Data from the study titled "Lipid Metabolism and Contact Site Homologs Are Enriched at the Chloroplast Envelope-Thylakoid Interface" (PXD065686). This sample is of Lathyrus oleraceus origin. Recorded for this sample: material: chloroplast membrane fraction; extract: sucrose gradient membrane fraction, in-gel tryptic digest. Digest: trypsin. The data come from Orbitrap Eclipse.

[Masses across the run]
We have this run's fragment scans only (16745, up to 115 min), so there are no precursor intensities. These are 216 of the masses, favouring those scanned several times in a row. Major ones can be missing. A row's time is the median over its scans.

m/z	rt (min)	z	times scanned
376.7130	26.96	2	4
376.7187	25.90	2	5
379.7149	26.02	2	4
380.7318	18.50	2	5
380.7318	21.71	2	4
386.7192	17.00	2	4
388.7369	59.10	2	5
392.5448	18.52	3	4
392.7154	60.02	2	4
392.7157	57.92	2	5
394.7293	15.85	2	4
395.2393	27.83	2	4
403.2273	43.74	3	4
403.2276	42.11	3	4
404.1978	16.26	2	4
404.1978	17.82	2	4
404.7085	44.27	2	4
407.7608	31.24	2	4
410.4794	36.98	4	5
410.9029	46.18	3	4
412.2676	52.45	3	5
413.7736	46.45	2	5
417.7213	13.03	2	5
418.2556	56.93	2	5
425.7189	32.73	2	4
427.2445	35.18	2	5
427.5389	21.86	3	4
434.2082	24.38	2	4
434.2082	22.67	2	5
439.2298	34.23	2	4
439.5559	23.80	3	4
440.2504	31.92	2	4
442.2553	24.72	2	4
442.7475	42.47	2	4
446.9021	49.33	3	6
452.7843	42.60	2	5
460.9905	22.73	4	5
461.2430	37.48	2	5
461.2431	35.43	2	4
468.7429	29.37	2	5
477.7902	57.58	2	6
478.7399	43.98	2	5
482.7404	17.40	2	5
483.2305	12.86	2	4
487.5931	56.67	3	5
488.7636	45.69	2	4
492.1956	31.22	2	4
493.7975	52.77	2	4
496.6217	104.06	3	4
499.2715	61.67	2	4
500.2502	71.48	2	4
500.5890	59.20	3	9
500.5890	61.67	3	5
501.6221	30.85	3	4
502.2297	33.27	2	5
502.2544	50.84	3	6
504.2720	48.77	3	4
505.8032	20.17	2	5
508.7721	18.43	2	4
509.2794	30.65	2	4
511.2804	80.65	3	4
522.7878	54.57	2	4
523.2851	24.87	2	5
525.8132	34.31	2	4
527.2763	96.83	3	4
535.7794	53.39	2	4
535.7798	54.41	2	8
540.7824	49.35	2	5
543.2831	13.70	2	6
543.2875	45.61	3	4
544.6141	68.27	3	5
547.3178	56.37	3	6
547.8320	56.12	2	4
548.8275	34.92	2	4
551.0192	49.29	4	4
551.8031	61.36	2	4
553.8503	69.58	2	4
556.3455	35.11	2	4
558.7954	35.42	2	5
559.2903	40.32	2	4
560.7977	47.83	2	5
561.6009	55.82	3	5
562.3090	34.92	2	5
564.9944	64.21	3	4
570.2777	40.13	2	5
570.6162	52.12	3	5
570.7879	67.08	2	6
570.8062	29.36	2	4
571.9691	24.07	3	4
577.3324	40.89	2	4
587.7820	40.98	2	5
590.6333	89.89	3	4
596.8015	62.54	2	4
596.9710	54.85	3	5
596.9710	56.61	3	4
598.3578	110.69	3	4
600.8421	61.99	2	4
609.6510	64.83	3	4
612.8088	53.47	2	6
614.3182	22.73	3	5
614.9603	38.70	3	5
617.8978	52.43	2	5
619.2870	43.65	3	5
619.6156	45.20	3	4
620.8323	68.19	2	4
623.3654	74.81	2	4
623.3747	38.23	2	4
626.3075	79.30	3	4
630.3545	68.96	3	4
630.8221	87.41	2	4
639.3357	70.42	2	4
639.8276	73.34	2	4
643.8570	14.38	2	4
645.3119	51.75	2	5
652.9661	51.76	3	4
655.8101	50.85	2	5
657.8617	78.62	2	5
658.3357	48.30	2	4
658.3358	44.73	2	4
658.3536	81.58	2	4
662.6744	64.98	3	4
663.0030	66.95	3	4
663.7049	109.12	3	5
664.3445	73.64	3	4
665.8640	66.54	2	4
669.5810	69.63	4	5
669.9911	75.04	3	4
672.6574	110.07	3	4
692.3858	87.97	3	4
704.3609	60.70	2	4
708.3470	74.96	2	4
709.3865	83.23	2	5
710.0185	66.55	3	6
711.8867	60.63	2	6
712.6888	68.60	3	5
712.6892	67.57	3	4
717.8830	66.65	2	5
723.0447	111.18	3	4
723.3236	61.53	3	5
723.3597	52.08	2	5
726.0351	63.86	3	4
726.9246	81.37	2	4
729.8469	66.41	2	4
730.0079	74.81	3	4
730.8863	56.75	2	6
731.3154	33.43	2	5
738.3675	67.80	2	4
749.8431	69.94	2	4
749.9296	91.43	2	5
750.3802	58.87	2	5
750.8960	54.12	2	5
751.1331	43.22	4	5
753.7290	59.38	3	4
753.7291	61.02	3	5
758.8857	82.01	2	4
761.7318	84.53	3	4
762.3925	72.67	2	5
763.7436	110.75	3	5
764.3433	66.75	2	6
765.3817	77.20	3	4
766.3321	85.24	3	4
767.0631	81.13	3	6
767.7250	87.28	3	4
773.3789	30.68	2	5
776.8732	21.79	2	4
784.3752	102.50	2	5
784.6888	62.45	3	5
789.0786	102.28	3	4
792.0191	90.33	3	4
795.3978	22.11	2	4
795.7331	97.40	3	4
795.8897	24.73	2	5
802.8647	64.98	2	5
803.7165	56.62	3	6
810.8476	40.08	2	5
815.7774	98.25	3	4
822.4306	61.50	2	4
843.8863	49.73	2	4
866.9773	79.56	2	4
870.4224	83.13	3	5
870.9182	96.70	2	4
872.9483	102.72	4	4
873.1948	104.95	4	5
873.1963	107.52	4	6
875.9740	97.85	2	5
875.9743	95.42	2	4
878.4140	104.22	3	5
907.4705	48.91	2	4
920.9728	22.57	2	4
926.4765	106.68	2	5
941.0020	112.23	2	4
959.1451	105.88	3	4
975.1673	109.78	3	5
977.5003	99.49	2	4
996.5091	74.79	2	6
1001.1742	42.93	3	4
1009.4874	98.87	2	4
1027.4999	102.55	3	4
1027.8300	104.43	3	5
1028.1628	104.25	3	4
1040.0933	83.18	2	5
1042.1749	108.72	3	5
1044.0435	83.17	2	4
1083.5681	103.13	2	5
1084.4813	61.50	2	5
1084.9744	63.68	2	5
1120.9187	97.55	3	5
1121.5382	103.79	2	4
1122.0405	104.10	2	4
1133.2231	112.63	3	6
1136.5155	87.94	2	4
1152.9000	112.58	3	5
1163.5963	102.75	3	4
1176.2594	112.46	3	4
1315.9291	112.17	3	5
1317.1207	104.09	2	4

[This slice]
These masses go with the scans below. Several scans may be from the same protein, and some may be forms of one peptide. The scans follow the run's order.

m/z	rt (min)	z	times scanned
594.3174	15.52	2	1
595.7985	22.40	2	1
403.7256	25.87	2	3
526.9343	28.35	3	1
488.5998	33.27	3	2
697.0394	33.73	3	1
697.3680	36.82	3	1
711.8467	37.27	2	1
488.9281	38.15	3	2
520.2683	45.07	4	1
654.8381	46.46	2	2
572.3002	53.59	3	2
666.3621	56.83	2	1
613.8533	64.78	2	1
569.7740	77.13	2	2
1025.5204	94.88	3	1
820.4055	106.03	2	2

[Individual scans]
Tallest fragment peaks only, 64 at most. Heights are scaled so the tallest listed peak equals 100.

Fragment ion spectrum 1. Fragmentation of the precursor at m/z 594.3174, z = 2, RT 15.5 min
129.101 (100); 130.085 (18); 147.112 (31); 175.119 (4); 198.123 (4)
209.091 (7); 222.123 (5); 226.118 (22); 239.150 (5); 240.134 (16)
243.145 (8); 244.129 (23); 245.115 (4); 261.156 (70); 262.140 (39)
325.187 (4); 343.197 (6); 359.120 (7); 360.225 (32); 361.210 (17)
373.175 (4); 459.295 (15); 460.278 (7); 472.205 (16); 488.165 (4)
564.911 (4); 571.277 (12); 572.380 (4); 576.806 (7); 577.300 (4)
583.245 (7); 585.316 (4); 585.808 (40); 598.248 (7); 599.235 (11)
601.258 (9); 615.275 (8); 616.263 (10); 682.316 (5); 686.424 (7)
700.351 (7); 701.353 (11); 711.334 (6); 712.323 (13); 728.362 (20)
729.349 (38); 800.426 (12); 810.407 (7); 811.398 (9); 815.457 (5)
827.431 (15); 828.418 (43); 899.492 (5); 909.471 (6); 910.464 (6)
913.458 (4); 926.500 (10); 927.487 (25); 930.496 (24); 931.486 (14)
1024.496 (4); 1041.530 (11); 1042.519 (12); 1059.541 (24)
Ions assigned:
y1-NH3	130.085
y1	147.112
b2-H2O	240.134
y2-H2O	243.145
y2-NH3	244.129
y2	261.156
y3-NH3	343.197
int. DEN	359.120
y3	360.225
b3	373.175
y4	459.295
int. DENI	472.205
int. Q[+0.9840]DEN	488.165
y5	572.380
precursor-H2O++	585.316
precursor-NH3++	585.808
b5-H2O	598.248
b5-NH3	599.235
b5	616.263
y6	686.424
a6	701.353
b6-H2O	711.334
b6-NH3	712.323
b6	729.349
a7	800.426
b7-H2O	810.407
b7-NH3	811.398
y7	815.457
b7	828.418
a8	899.492
b8-H2O	909.471
b8-NH3	910.464
y8-NH3	913.458
b8	927.487
y8	930.496
b9-NH3	1024.496
b9	1041.530
y9-NH3	1042.519
y9	1059.541
Peptide call: KQ[+0.9840]DENIVVNK
Certainty: moderate
Protein: Ferredoxin--NADP reductase, leaf isozyme, chloroplastic (PETH, P10933), if the peptide is right

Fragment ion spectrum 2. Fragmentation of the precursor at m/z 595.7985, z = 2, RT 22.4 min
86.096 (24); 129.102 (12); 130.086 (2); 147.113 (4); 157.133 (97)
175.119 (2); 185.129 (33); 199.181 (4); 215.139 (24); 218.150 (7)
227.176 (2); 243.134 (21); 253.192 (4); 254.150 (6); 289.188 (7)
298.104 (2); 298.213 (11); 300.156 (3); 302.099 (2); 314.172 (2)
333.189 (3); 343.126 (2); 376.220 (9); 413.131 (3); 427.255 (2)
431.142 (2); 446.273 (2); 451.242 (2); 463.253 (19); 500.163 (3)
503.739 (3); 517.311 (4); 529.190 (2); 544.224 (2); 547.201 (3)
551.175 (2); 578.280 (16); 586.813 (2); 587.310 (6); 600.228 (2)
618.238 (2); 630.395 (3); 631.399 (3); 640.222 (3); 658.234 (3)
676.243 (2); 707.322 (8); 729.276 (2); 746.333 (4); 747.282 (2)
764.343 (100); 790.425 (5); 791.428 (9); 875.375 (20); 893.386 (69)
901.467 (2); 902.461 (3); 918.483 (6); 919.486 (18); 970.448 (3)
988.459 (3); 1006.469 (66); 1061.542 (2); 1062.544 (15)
Ions assigned:
imm. L/I	86.096
y1-H2O	129.102
y1-NH3	130.086
y1	147.113
a2	157.133
b2	185.129
int. IL-CO	199.181
int. LE-CO	215.139
y2	218.150
int. IL	227.176
int. LE	243.134
y3	289.188
b3	298.213
int. LEG	300.156
int. GED	302.099
y4	376.220
b4	427.255
int. EGED	431.142
y5	463.253
y10++	503.739
y6	578.280
y7	707.322
y8-H2O	746.333
y8	764.343
y9-H2O	875.375
y9	893.386
y10-H2O	988.459
y10	1006.469
Peptide call: AILEGEDSSAAK
Certainty: very high
Protein: a variant or close relative of Acetyl-coenzyme A carboxylase carboxyl transferase subunit alpha, chloroplastic (ACCA, Q41008)

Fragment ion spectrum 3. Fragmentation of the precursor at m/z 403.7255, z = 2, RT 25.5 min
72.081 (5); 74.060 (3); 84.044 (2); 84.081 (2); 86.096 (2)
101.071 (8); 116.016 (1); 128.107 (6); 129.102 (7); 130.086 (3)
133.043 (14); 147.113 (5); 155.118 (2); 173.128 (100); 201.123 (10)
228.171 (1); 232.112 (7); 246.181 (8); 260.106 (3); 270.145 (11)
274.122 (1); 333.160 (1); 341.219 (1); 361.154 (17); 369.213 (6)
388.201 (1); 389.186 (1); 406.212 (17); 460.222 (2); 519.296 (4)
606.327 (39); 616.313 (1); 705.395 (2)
Ions assigned:
imm. V	72.081
a1	74.060
imm. K-NH3	84.081
imm. L/I	86.096
y1-H2O	129.102
y1-NH3	130.086
imm. C(cam)	133.043
y1	147.113
a2	173.128
b2	201.123
y2-H2O	228.171
int. C[+57.0215]V-CO	232.112
y2	246.181
int. C[+57.0215]V	260.106
b3-H2O	270.145
int. LC[+57.0215]	274.122
int. SLC[+57.0215]	361.154
y3-H2O	388.201
y3-NH3	389.186
y3	406.212
int. VSLC[+57.0215]	460.222
y4	519.296
y5	606.327
y6	705.395
Peptide call: TVSLC[+57.0215]VK
Certainty: very high
Protein: Ferredoxin--NADP reductase, leaf isozyme, chloroplastic (PETH, P10933)

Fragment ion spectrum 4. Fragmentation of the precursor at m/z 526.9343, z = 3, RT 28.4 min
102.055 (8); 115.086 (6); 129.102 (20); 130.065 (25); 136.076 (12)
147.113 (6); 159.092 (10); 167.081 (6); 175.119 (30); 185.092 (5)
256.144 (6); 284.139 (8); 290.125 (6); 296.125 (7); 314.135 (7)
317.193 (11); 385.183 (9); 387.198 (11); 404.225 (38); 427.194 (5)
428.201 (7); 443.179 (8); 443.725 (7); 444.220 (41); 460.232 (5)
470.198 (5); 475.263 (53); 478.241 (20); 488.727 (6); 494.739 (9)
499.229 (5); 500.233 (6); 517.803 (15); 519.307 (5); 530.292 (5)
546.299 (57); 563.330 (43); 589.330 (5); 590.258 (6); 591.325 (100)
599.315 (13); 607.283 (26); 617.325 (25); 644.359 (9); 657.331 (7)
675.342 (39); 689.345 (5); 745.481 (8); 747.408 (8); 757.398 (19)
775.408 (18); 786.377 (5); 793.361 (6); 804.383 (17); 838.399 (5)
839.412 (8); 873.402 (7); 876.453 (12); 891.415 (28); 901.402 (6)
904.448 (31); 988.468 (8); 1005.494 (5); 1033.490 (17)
Ions assigned:
imm. E	102.055
imm. Y	136.076
int. PS-H2O	167.081
y1	175.119
int. PS	185.092
int. PSE-H2O	296.125
int. PSE	314.135
y3	317.193
y4-NH3	387.198
y4	404.225
int. PSEE	443.179
b8-H2O++	443.725
b8-NH3++	444.220
b4-H2O	460.232
y5	475.263
b4	478.241
y10++	494.739
y6	546.299
a5	563.330
b5	591.325
y7-H2O	657.331
y7	675.342
b7-H2O	757.398
b7	775.408
y8-H2O	786.377
y8	804.383
y9-H2O	873.402
a8	876.453
y9	891.415
b8	904.448
y10	988.468
a9	1005.494
b9	1033.490
Peptide call: RYGTLPSEEAASAAR
Certainty: very high
Protein: WPP domain-containing protein (KIW84_051413, A0A9D4WM09)

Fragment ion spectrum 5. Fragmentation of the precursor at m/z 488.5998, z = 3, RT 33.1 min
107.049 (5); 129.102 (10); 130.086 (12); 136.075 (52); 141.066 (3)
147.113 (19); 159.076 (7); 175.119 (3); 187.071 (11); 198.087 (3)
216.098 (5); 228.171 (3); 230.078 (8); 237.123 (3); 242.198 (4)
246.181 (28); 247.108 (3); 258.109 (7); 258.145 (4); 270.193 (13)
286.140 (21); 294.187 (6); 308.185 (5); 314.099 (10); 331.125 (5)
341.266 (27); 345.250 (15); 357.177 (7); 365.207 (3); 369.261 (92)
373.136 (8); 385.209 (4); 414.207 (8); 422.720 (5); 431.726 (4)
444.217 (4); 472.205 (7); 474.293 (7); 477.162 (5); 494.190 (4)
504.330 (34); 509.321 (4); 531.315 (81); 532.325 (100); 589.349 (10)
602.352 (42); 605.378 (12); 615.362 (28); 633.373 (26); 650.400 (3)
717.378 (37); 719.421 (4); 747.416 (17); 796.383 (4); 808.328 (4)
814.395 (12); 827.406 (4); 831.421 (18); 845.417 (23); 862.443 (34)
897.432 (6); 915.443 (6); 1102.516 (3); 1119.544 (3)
Ions assigned:
y1-H2O	129.102
y1-NH3	130.086
imm. Y	136.075
y1	147.113
int. DA-CO	159.076
int. DA	187.071
int. TN-H2O	198.087
int. TN	216.098
y2-H2O	228.171
int. ND	230.078
a2	242.198
y2	246.181
int. AGE	258.109
b2	270.193
int. GEV	286.140
b5-H2O++	308.185
int. TND	331.125
a3	341.266
y3	345.250
int. AGEV	357.177
b6-H2O++	365.207
b3	369.261
int. DAGE	373.136
int. GEVV	385.209
b7-H2O++	422.720
b7++	431.726
y4	474.293
int. YTND	494.190
a4	504.330
y5	531.315
b4	532.325
y6	602.352
a5	605.378
b5-H2O	615.362
b5	633.373
y7	717.378
a6	719.421
b6	747.416
y8-NH3	814.395
y8	831.421
b7-NH3	845.417
b7	862.443
y9-NH3	915.443
b10-NH3	1102.516
b10	1119.544
Peptide call: RLVYTNDAGEVVK
Certainty: very high
Protein: Ferredoxin--NADP reductase, leaf isozyme, chloroplastic (PETH, P10933)

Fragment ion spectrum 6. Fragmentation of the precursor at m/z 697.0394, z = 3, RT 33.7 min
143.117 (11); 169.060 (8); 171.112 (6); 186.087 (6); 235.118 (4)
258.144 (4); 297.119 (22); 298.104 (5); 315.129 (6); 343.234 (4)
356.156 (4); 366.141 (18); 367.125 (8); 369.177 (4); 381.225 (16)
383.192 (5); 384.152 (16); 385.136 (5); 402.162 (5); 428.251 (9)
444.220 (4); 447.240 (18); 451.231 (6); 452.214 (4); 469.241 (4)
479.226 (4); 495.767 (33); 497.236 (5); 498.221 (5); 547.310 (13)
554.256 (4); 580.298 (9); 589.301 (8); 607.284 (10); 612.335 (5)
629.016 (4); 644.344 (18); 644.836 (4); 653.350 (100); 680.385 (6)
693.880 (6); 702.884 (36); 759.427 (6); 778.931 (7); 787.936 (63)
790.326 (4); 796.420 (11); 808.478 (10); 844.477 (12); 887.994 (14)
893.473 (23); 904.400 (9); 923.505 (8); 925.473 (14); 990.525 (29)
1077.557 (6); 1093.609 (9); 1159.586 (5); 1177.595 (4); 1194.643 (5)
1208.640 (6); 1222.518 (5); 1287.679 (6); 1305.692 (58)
Ions assigned:
int. IG-CO	143.117
b2-H2O	169.060
int. IG	171.112
int. GQ	186.087
int. PH	235.118
int. SIG	258.144
b3-H2O	297.119
b3-NH3	298.104
b3	315.129
int. VPDG	369.177
y3	381.225
int. PDGI	383.192
b4-H2O	384.152
b4-NH3	385.136
b4	402.162
b5-H2O	497.236
b5-NH3	498.221
y10++	547.310
b6-H2O	554.256
y12-H2O++	644.344
y12-NH3++	644.836
y12++	653.350
y6	680.385
y13-H2O++	693.880
y13++	702.884
y14++	759.427
y15-H2O++	778.931
y15++	787.936
y7	808.478
y16++	844.477
y17++	887.994
y8	923.505
y10	1093.609
y11	1208.640
y12-H2O	1287.679
y12	1305.692
Peptide call: EGQSIGIVPDGIDKNGKPHK
Certainty: very high
Protein: Ferredoxin--NADP reductase, leaf isozyme, chloroplastic (PETH, P10933)

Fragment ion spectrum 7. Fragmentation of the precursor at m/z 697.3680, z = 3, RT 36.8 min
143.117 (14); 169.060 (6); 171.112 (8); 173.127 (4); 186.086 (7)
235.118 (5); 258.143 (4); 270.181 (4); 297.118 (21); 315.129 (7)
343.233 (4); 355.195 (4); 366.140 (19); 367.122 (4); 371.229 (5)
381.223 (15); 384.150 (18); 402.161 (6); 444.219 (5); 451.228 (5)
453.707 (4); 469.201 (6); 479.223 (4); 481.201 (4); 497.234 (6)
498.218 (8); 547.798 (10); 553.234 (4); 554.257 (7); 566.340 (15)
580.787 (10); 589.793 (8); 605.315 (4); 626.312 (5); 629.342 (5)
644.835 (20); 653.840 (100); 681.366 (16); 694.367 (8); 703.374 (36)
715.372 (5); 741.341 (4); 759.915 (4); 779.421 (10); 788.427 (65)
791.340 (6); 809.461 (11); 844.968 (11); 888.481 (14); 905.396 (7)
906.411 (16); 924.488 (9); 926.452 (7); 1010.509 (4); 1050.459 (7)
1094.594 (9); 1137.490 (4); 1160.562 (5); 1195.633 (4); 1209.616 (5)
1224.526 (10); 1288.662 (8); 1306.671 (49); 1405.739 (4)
Against scan 6, this peptide measures about 0.99 Da heavier. Recurring here: that scan's b3, b4 and y3. Shifted by that mass, divided by the ion's charge: that scan's y6 to 681.366, y7 to 809.461, y8 to 924.488, y10 to 1094.594, y10++ to 547.798.
Ions assigned:
int. IG-CO	143.117
b2-H2O	169.060
int. IG	171.112
int. GQ	186.086
int. PH	235.118
int. SIG	258.143
int. GIV	270.181
b3-H2O	297.118
b3	315.129
int. SIGI	371.229
y3	381.223
b4-H2O	384.150
b4	402.161
b5-H2O	497.234
b5-NH3	498.218
y10++	547.798
b6-H2O	554.257
y5	566.340
y11++	605.315
int. PDGIDK	626.312
y12-H2O++	644.835
y12++	653.840
y6	681.366
y13-H2O++	694.367
y13++	703.374
y14++	759.915
y15-H2O++	779.421
y15++	788.427
y7	809.461
y16++	844.968
y17++	888.481
y8	924.488
y10	1094.594
y11	1209.616
y12-H2O	1288.662
y12	1306.671
y13	1405.739
Peptide call: EGQSIGIVPDGIDKN[+0.9840]GKPHK
Certainty: very high
Protein: Ferredoxin--NADP reductase, leaf isozyme, chloroplastic (PETH, P10933)

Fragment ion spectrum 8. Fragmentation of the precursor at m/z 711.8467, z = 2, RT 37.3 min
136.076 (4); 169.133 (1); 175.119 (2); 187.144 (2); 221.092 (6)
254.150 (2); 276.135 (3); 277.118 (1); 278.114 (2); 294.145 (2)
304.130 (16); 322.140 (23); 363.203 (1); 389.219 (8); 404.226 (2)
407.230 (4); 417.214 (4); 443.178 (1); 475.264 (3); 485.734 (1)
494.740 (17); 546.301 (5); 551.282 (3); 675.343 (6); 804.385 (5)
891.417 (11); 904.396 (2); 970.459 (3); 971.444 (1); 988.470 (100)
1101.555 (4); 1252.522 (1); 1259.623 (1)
Relative to scan 4, the neutral mass is about 156.10 Da lighter. Recurring here: scan 4's y4, y5, y6, y7, y8, y9, y10 and y10++. Shifted by that mass: that scan's b4 to 322.140 (b3 here).
Ions assigned:
imm. Y	136.076
y1	175.119
b2	221.092
a3	294.145
b3-H2O	304.130
b3	322.140
y4	404.226
b4-H2O	417.214
int. PSEE	443.178
y5	475.264
y10-H2O++	485.734
y10++	494.740
y6	546.301
y11++	551.282
y7	675.343
y8	804.385
y9	891.417
y10-H2O	970.459
y10-NH3	971.444
y10	988.470
y11	1101.555
y13	1259.623
Peptide call: YGTLPSEEAASAAR
Certainty: very high
Protein: WPP domain-containing protein (KIW84_051413, A0A9D4WM09)

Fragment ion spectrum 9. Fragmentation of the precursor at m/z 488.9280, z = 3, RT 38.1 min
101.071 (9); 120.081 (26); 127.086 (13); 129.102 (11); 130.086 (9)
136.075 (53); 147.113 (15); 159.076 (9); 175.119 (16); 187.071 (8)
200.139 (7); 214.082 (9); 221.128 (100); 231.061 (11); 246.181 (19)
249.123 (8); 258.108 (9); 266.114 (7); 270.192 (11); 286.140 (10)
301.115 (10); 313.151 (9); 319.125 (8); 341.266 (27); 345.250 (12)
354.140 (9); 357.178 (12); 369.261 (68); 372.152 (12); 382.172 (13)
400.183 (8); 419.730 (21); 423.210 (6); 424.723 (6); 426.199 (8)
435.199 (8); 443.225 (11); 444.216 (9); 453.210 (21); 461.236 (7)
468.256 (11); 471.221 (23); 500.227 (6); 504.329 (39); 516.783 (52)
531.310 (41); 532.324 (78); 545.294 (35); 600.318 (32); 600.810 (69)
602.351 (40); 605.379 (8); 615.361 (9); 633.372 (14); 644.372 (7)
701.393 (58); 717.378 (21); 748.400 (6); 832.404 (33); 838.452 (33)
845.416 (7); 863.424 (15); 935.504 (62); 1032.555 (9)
Relative to scan 5, this peptide measures about 0.98 Da heavier. The peaks in common include scan 5's b4, b5, y1, y2, y3, y5, y6 and y7. Moved by the same mass: scan 5's b6 to 748.400, b7 to 863.424, y8 to 832.404.
Ions assigned:
b2-NH3++	127.086
y1-H2O	129.102
y1-NH3	130.086
imm. Y	136.075
y1	147.113
y2	246.181
int. AGE	258.108
b2	270.192
int. GEV	286.140
a3	341.266
y3	345.250
int. AGEV	357.178
b3	369.261
b7-H2O++	423.210
a4	504.329
y5	531.310
b4	532.324
y6	602.351
a5	605.379
b5-H2O	615.361
b5	633.372
y7	717.378
b6	748.400
y8	832.404
b7-H2O	845.416
b7	863.424
Peptide call: RLVYTN[+0.9840]DAGEVVK
Certainty: very high
Protein: Ferredoxin--NADP reductase, leaf isozyme, chloroplastic (PETH, P10933)

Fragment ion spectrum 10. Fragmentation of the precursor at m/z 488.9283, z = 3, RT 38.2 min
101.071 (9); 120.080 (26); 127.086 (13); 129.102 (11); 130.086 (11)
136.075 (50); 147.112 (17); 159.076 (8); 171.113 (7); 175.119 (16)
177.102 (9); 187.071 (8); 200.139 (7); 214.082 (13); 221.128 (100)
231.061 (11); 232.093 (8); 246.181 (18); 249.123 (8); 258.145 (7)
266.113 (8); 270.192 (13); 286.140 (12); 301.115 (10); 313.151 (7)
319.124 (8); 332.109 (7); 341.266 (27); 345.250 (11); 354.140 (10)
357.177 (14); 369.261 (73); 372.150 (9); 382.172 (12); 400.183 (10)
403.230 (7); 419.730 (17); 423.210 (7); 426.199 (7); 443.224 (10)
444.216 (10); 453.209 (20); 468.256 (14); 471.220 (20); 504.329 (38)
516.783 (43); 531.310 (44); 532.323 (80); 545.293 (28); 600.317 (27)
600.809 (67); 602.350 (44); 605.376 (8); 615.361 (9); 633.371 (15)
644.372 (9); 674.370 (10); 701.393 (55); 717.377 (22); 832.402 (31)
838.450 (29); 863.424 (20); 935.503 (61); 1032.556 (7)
Same precursor as scan 9 and at about the same time. The peaks in common include that scan's b7, y1, y2, y3, y5, y6, y7 and y8.
Ions assigned:
b2-NH3++	127.086
y1-H2O	129.102
y1-NH3	130.086
imm. Y	136.075
y1	147.112
y2	246.181
b2	270.192
int. GEV	286.140
int. TN[+0.9840]D	332.109
a3	341.266
y3	345.250
int. AGEV	357.177
b3	369.261
b7-H2O++	423.210
a4	504.329
y5	531.310
b4	532.323
y6	602.350
a5	605.376
b5-H2O	615.361
b5	633.371
y7	717.377
y8	832.402
b7	863.424
Peptide call: RLVYTN[+0.9840]DAGEVVK
Certainty: very high
Protein: Ferredoxin--NADP reductase, leaf isozyme, chloroplastic (PETH, P10933)

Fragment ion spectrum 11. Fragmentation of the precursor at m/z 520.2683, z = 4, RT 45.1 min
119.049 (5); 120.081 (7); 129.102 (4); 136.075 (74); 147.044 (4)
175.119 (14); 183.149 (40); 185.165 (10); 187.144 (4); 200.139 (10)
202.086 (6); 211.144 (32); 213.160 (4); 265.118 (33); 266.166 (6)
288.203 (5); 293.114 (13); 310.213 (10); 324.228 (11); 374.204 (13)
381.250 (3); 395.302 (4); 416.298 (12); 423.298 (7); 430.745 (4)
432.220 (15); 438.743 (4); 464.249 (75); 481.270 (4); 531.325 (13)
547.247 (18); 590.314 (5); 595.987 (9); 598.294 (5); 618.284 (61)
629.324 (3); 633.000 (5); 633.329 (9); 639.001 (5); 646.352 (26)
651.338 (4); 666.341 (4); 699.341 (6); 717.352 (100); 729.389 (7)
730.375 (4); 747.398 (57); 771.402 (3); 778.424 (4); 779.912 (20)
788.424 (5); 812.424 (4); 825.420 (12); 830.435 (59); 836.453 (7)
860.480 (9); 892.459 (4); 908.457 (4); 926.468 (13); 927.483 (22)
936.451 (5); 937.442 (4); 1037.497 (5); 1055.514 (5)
Ions assigned:
imm. Y	136.075
y1	175.119
y3-NH3++	200.139
a2	265.118
y4++	266.166
y2	288.203
b2	293.114
y6++	374.204
y3	416.298
y7++	430.745
y8++	481.270
y4	531.325
y16+++	595.987
y5-NH3	629.324
y17+++	639.001
y5	646.352
y12++	651.338
y13++	729.389
y6-NH3	730.375
y6	747.398
y14-NH3++	771.402
y14++	779.912
y15++	836.453
y7	860.480
Peptide call: YENLTRPAGDTLTDDKLR
Certainty: very high
Protein: Acetyl-coenzyme A carboxylase carboxyl transferase subunit alpha, chloroplastic (ACCA, Q41008)
Likely co-fragmented peptide: LPIVADAADR/2 at m/z 520.79, with b2 211.144, b3 324.228, b4 423.298, y4 432.220, y5 547.247, y6 618.284, y7 717.352, y8 830.435, y9 927.483

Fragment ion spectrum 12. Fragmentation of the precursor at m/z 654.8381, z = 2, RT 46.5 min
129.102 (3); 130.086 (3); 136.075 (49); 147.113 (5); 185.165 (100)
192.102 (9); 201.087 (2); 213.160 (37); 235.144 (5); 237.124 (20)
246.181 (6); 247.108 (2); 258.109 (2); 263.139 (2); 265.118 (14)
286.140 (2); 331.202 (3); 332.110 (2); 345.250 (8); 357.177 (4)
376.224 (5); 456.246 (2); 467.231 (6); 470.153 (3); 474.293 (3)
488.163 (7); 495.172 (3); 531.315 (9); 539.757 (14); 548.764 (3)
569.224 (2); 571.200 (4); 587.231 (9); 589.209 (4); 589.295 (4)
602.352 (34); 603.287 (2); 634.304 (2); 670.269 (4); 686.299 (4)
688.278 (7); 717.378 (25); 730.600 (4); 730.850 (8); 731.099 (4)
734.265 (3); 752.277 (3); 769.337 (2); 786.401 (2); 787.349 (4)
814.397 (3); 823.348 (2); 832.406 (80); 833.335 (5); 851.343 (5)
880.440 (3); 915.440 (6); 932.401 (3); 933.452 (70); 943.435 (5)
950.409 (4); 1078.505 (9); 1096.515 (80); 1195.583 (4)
Against scan 9, the neutral mass is about 156.10 Da lighter. The peaks in common include that scan's y1, y2, y3, y5, y6, y7 and y8. Shifted by that mass: that scan's b3 to 213.160 (b2 here), b4 to 376.224 (b3 here).
Ions assigned:
y1-H2O	129.102
y1-NH3	130.086
imm. Y	136.075
y1	147.113
a2	185.165
b2	213.160
int. VY-CO	235.144
int. YT-CO	237.124
y2	246.181
int. YT-H2O	247.108
int. AGE	258.109
int. VY	263.139
int. YT	265.118
int. GEV	286.140
int. TN[+0.9840]D	332.110
y3	345.250
int. AGEV	357.177
b3	376.224
y9++	467.231
y4	474.293
int. YTN[+0.9840]D	495.172
y5	531.315
y10-H2O++	539.757
y10++	548.764
y11-H2O++	589.295
y6	602.352
y7	717.378
y8-H2O	814.397
y8	832.406
y9-H2O	915.440
y9	933.452
y10-H2O	1078.505
y10	1096.515
y11	1195.583
Peptide call: LVYTN[+0.9840]DAGEVVK
Certainty: very high
Protein: Ferredoxin--NADP reductase, leaf isozyme, chloroplastic (PETH, P10933)

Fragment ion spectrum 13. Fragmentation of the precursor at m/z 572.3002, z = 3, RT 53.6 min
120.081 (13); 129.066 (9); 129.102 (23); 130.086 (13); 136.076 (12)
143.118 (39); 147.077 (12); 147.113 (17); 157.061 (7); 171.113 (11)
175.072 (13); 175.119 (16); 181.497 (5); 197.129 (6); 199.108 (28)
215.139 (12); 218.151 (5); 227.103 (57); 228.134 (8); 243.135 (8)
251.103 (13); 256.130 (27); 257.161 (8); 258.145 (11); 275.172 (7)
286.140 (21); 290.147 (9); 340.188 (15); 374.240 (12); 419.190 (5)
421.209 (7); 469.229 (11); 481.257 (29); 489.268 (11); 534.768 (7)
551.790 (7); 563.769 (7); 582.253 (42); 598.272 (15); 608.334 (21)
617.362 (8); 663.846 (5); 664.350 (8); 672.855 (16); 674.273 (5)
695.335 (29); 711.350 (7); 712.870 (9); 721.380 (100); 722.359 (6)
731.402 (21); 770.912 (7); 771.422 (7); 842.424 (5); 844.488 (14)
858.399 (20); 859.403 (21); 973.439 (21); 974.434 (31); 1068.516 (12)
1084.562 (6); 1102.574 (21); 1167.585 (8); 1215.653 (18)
Ions assigned:
y1-H2O	129.102
y1-NH3	130.086
a2	147.077
y1	147.113
b2-H2O	157.061
b2	175.072
b3-H2O	256.130
y2-H2O	257.161
y2-NH3	258.145
y2	275.172
int. PEI	340.188
y3	374.240
int. PEIE	469.229
y12+++	481.257
y4	489.268
y9++	551.790
int. PEIEE	598.272
y10++	608.334
y5	617.362
y11-H2O++	663.846
y11++	672.855
y12-NH3++	712.870
y12++	721.380
y6	731.402
y13++	770.912
y7	844.488
y9-H2O	1084.562
y9	1102.574
y10	1215.653
Peptide call: SSVPEIEELNKDVQK
Certainty: very high
Protein: Acetyl-coenzyme A carboxylase carboxyl transferase subunit alpha, chloroplastic (ACCA, Q41008)
Likely co-fragmented peptide: GLDYIYEDR/2 at m/z 572.27, with b2 171.113, y1 175.119, b3 286.140, y2 290.147, y3 419.190, y4 582.253, y5 695.335, y6 858.399

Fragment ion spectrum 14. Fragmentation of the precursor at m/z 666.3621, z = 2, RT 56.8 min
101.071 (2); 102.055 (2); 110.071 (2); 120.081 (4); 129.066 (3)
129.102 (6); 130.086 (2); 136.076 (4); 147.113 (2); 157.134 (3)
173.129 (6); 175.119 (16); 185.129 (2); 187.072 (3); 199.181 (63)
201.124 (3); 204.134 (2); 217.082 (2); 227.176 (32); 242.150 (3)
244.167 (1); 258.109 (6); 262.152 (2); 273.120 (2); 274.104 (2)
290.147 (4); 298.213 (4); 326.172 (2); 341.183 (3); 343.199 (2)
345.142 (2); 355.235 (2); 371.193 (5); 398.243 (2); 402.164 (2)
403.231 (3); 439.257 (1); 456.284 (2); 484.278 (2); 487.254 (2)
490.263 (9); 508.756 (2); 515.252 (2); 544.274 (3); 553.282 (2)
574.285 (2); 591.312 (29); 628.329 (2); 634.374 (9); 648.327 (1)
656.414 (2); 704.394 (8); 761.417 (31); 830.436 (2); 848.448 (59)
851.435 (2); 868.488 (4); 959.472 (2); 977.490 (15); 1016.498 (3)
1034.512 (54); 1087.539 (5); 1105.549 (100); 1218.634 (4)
Ions assigned:
int. AG-CO	101.071
imm. E	102.055
int. AG	129.066
int. LA-CO	157.134
int. SI-CO	173.129
y1	175.119
int. LA	185.129
int. GE	187.072
a2	199.181
int. SI	201.124
int. ES	217.082
b2	227.176
int. LAG	242.150
int. AGE	258.109
y2-NH3	273.120
int. GES	274.104
y2	290.147
b3	298.213
int. AGES	345.142
b4	355.235
int. LAGE	371.193
y3	403.231
a5	456.284
b5	484.278
y4	490.263
y10-H2O++	508.756
y11-H2O++	544.274
y11++	553.282
y5-NH3	574.285
y5	591.312
b7	628.329
y6	704.394
y7	761.417
y8-H2O	830.436
y8	848.448
y9	977.490
y10-H2O	1016.498
y10	1034.512
y11-H2O	1087.539
y11	1105.549
y12	1218.634
Peptide call: LLAGESGITSIDR
Certainty: very high
Protein: 3-oxoacyl-[acyl-carrier-protein] synthase I, chloroplastic (KIW84_072307, A0A9D4VL38)

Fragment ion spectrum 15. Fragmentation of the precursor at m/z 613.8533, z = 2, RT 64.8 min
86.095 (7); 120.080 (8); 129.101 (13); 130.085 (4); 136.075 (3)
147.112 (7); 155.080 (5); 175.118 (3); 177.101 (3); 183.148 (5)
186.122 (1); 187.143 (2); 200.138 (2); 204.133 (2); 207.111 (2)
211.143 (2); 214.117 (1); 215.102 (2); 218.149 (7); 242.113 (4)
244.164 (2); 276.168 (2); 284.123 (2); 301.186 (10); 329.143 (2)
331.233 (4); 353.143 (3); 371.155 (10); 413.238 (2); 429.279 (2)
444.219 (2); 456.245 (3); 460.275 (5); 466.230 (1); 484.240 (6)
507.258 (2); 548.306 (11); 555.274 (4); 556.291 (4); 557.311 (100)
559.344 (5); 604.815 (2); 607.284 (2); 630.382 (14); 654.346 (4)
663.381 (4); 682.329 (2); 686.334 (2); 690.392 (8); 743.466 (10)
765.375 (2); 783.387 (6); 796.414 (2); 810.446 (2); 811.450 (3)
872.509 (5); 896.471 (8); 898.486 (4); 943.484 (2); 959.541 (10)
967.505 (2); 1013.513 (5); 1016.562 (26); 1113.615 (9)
Ions assigned:
imm. L/I	86.095
y1-H2O	129.101
y1-NH3	130.085
y1	147.112
int. PG	155.080
a2	183.148
y2-H2O	200.138
b2	211.143
y2	218.149
int. PGS	242.113
y3	331.233
int. PGSE	371.155
int. EIAV	413.238
a5	456.245
y4	460.275
b5-H2O	466.230
b5	484.240
y11-H2O++	548.306
int. PGSEIA	555.274
y11++	557.311
y5	559.344
y6	630.382
y7	743.466
y8	872.509
b9	896.471
y9	959.541
y10	1016.562
y11	1113.615
Peptide call: IPGSEIAVEIAK
Certainty: very high
Protein: Acetyl-coenzyme A carboxylase carboxyl transferase subunit alpha, chloroplastic (ACCA, Q41008)

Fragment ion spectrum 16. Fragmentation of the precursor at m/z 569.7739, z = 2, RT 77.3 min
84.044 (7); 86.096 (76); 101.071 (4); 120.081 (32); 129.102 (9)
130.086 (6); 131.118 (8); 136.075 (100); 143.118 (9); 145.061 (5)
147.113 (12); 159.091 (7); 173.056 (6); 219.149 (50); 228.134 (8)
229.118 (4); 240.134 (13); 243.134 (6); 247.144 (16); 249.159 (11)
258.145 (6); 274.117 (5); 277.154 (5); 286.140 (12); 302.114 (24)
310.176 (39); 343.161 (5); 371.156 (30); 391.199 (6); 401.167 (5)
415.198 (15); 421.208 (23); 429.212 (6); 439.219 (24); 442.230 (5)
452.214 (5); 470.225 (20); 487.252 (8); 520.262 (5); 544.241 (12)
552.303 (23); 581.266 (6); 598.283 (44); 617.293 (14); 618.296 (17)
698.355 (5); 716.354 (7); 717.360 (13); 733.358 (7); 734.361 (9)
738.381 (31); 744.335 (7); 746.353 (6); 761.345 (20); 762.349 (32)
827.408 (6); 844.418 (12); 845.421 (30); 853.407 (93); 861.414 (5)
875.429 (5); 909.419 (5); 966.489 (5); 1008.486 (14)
Ions assigned:
imm. E-H2O	84.044
imm. L/I	86.096
y1-H2O	129.102
y1-NH3	130.086
imm. Y	136.075
a2	145.061
y1	147.113
imm. W	159.091
b2	173.056
int. ID	229.118
int. IE	243.134
a3	258.145
int. DW-CO	274.117
b3	286.140
int. DW	302.114
y2	310.176
b4	401.167
int. IDW	415.198
y3-H2O	421.208
int. WIE	429.212
y3	439.219
int. DWIE	544.241
y4	552.303
y5	738.381
y6	853.407
y7	966.489
Peptide call: DGIDWIEYK
Certainty: very high
Protein: Ferredoxin--NADP reductase, leaf isozyme, chloroplastic (PETH, P10933)

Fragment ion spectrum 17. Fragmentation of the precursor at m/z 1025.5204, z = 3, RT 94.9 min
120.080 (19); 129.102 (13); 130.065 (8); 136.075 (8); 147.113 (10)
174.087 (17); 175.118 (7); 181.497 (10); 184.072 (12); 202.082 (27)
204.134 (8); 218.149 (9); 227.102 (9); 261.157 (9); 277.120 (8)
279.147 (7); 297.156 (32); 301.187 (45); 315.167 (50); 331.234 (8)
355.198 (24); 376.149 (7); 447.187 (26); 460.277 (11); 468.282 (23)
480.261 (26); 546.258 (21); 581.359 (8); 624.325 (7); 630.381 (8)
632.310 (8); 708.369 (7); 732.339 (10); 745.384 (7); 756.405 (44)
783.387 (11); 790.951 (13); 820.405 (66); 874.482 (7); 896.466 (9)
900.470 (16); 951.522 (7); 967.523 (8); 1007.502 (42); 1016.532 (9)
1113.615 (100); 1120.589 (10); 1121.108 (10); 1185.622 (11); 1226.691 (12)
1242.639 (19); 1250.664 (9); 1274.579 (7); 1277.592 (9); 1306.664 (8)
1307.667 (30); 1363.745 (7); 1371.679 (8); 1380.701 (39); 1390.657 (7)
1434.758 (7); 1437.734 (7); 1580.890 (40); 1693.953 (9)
Against scan 15, the neutral mass is about 1847.85 Da heavier. Shared peaks include scan 15's y1, y2, y3, y4, y6 and y11.
Ions assigned:
imm. F	120.080
y1-H2O	129.102
y1	147.113
a2	174.087
b2-H2O	184.072
b2	202.082
y2	218.149
int. PE	227.102
int. IF	261.157
int. FE	277.120
b3-H2O	297.156
b3	315.167
y3	331.234
int. PEK	355.198
y4	460.277
int. LPEK	468.282
y6	630.381
y15++	790.951
y11	1113.615
y12	1226.691
y24++	1242.639
y26-H2O++	1371.679
y26++	1380.701
y15	1580.890
y16	1693.953
Peptide call: NSIFEDEDSSSAVLPEKIPGSEIAVEIAK
Certainty: high
Protein: Acetyl-coenzyme A carboxylase carboxyl transferase subunit alpha, chloroplastic (ACCA, Q41008)

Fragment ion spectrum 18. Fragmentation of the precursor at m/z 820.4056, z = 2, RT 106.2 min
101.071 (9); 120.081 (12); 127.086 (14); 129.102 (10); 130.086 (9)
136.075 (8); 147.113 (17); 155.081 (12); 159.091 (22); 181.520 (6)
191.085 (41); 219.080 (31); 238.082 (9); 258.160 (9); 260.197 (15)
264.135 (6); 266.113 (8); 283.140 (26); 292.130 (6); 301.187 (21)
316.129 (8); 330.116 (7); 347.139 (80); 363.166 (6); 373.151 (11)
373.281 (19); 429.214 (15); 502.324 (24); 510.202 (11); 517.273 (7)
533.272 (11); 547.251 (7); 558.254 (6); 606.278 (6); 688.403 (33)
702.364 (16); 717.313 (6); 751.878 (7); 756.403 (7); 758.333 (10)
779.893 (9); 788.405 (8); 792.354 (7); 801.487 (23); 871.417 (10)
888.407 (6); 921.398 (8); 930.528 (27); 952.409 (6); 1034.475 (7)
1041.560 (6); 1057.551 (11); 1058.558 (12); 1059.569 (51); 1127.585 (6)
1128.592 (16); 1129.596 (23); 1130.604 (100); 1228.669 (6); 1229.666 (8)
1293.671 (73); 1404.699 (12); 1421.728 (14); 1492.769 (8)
Ions assigned:
imm. Q	101.071
y1-H2O	129.102
y1-NH3	130.086
imm. Y	136.075
y1	147.113
b2-CH4SO	155.081
imm. W	159.091
a2	191.085
b2	219.080
y2	260.197
int. QY-CO	264.135
b3-CH4SO	283.140
int. QY	292.130
int. WE	316.129
b3	347.139
int. AQY	363.166
y3	373.281
int. ELW	429.214
y4	502.324
b4	510.202
int. EELW	558.254
y5	688.403
y11-H2O++	702.364
precursor-CH4SO++	788.405
y6	801.487
b8-CH4SO	888.407
y7	930.528
b8	952.409
y8-H2O	1041.560
y8	1059.569
y9	1130.604
y10	1293.671
y11-NH3	1404.699
y11	1421.728
y12	1492.769
Peptide call: M[+15.9949]AQYAEELWELLK
Certainty: very high
Protein: Ferredoxin--NADP reductase, leaf isozyme, chloroplastic (PETH, P10933)

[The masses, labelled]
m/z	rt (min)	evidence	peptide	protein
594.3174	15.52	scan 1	KQ[+0.9840]DENIVVNK (uncertain)	PETH, if the peptide is right
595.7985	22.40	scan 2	AILEGEDSSAAK	a variant or close relative of ACCA
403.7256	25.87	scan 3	TVSLC[+57.0215]VK	PETH
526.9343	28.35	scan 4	RYGTLPSEEAASAAR	WPP domain-containing protein (A0A9D4WM09)
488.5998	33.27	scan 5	RLVYTNDAGEVVK	PETH
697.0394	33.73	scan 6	EGQSIGIVPDGIDKNGKPHK	PETH
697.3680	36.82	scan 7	EGQSIGIVPDGIDKN[+0.9840]GKPHK	PETH
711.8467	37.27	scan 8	YGTLPSEEAASAAR	WPP domain-containing protein (A0A9D4WM09)
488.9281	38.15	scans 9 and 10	RLVYTN[+0.9840]DAGEVVK	PETH
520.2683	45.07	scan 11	YENLTRPAGDTLTDDKLR	ACCA
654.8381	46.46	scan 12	LVYTN[+0.9840]DAGEVVK	PETH
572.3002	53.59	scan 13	SSVPEIEELNKDVQK	ACCA
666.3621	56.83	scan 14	LLAGESGITSIDR	3-oxoacyl-[acyl-carrier-protein] synthase I, chloroplastic (A0A9D4VL38)
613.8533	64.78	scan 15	IPGSEIAVEIAK	ACCA
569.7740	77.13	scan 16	DGIDWIEYK	PETH
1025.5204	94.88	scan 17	NSIFEDEDSSSAVLPEKIPGSEIAVEIAK	ACCA
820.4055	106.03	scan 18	M[+15.9949]AQYAEELWELLK	PETH

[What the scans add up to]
- Scans 2, 11, 13, 15 and 17: 5 peptides of Acetyl-coenzyme A carboxylase carboxyl transferase subunit alpha, chloroplastic (ACCA, Q41008) or of its close relatives.
- Scans 3, 5, 6, 7, 9, 10, 12, 16 and 18: 6 peptides of Ferredoxin--NADP reductase, leaf isozyme, chloroplastic (PETH, P10933). These scans cover residues 118-137, 156-175, 297-309 and 338-346 of its 360 residues. Scan 1 may belong here too.
- Scans 4 and 8: 2 peptides of WPP domain-containing protein (KIW84_051413, A0A9D4WM09). These scans cover residues 64-78 of its 166 residues.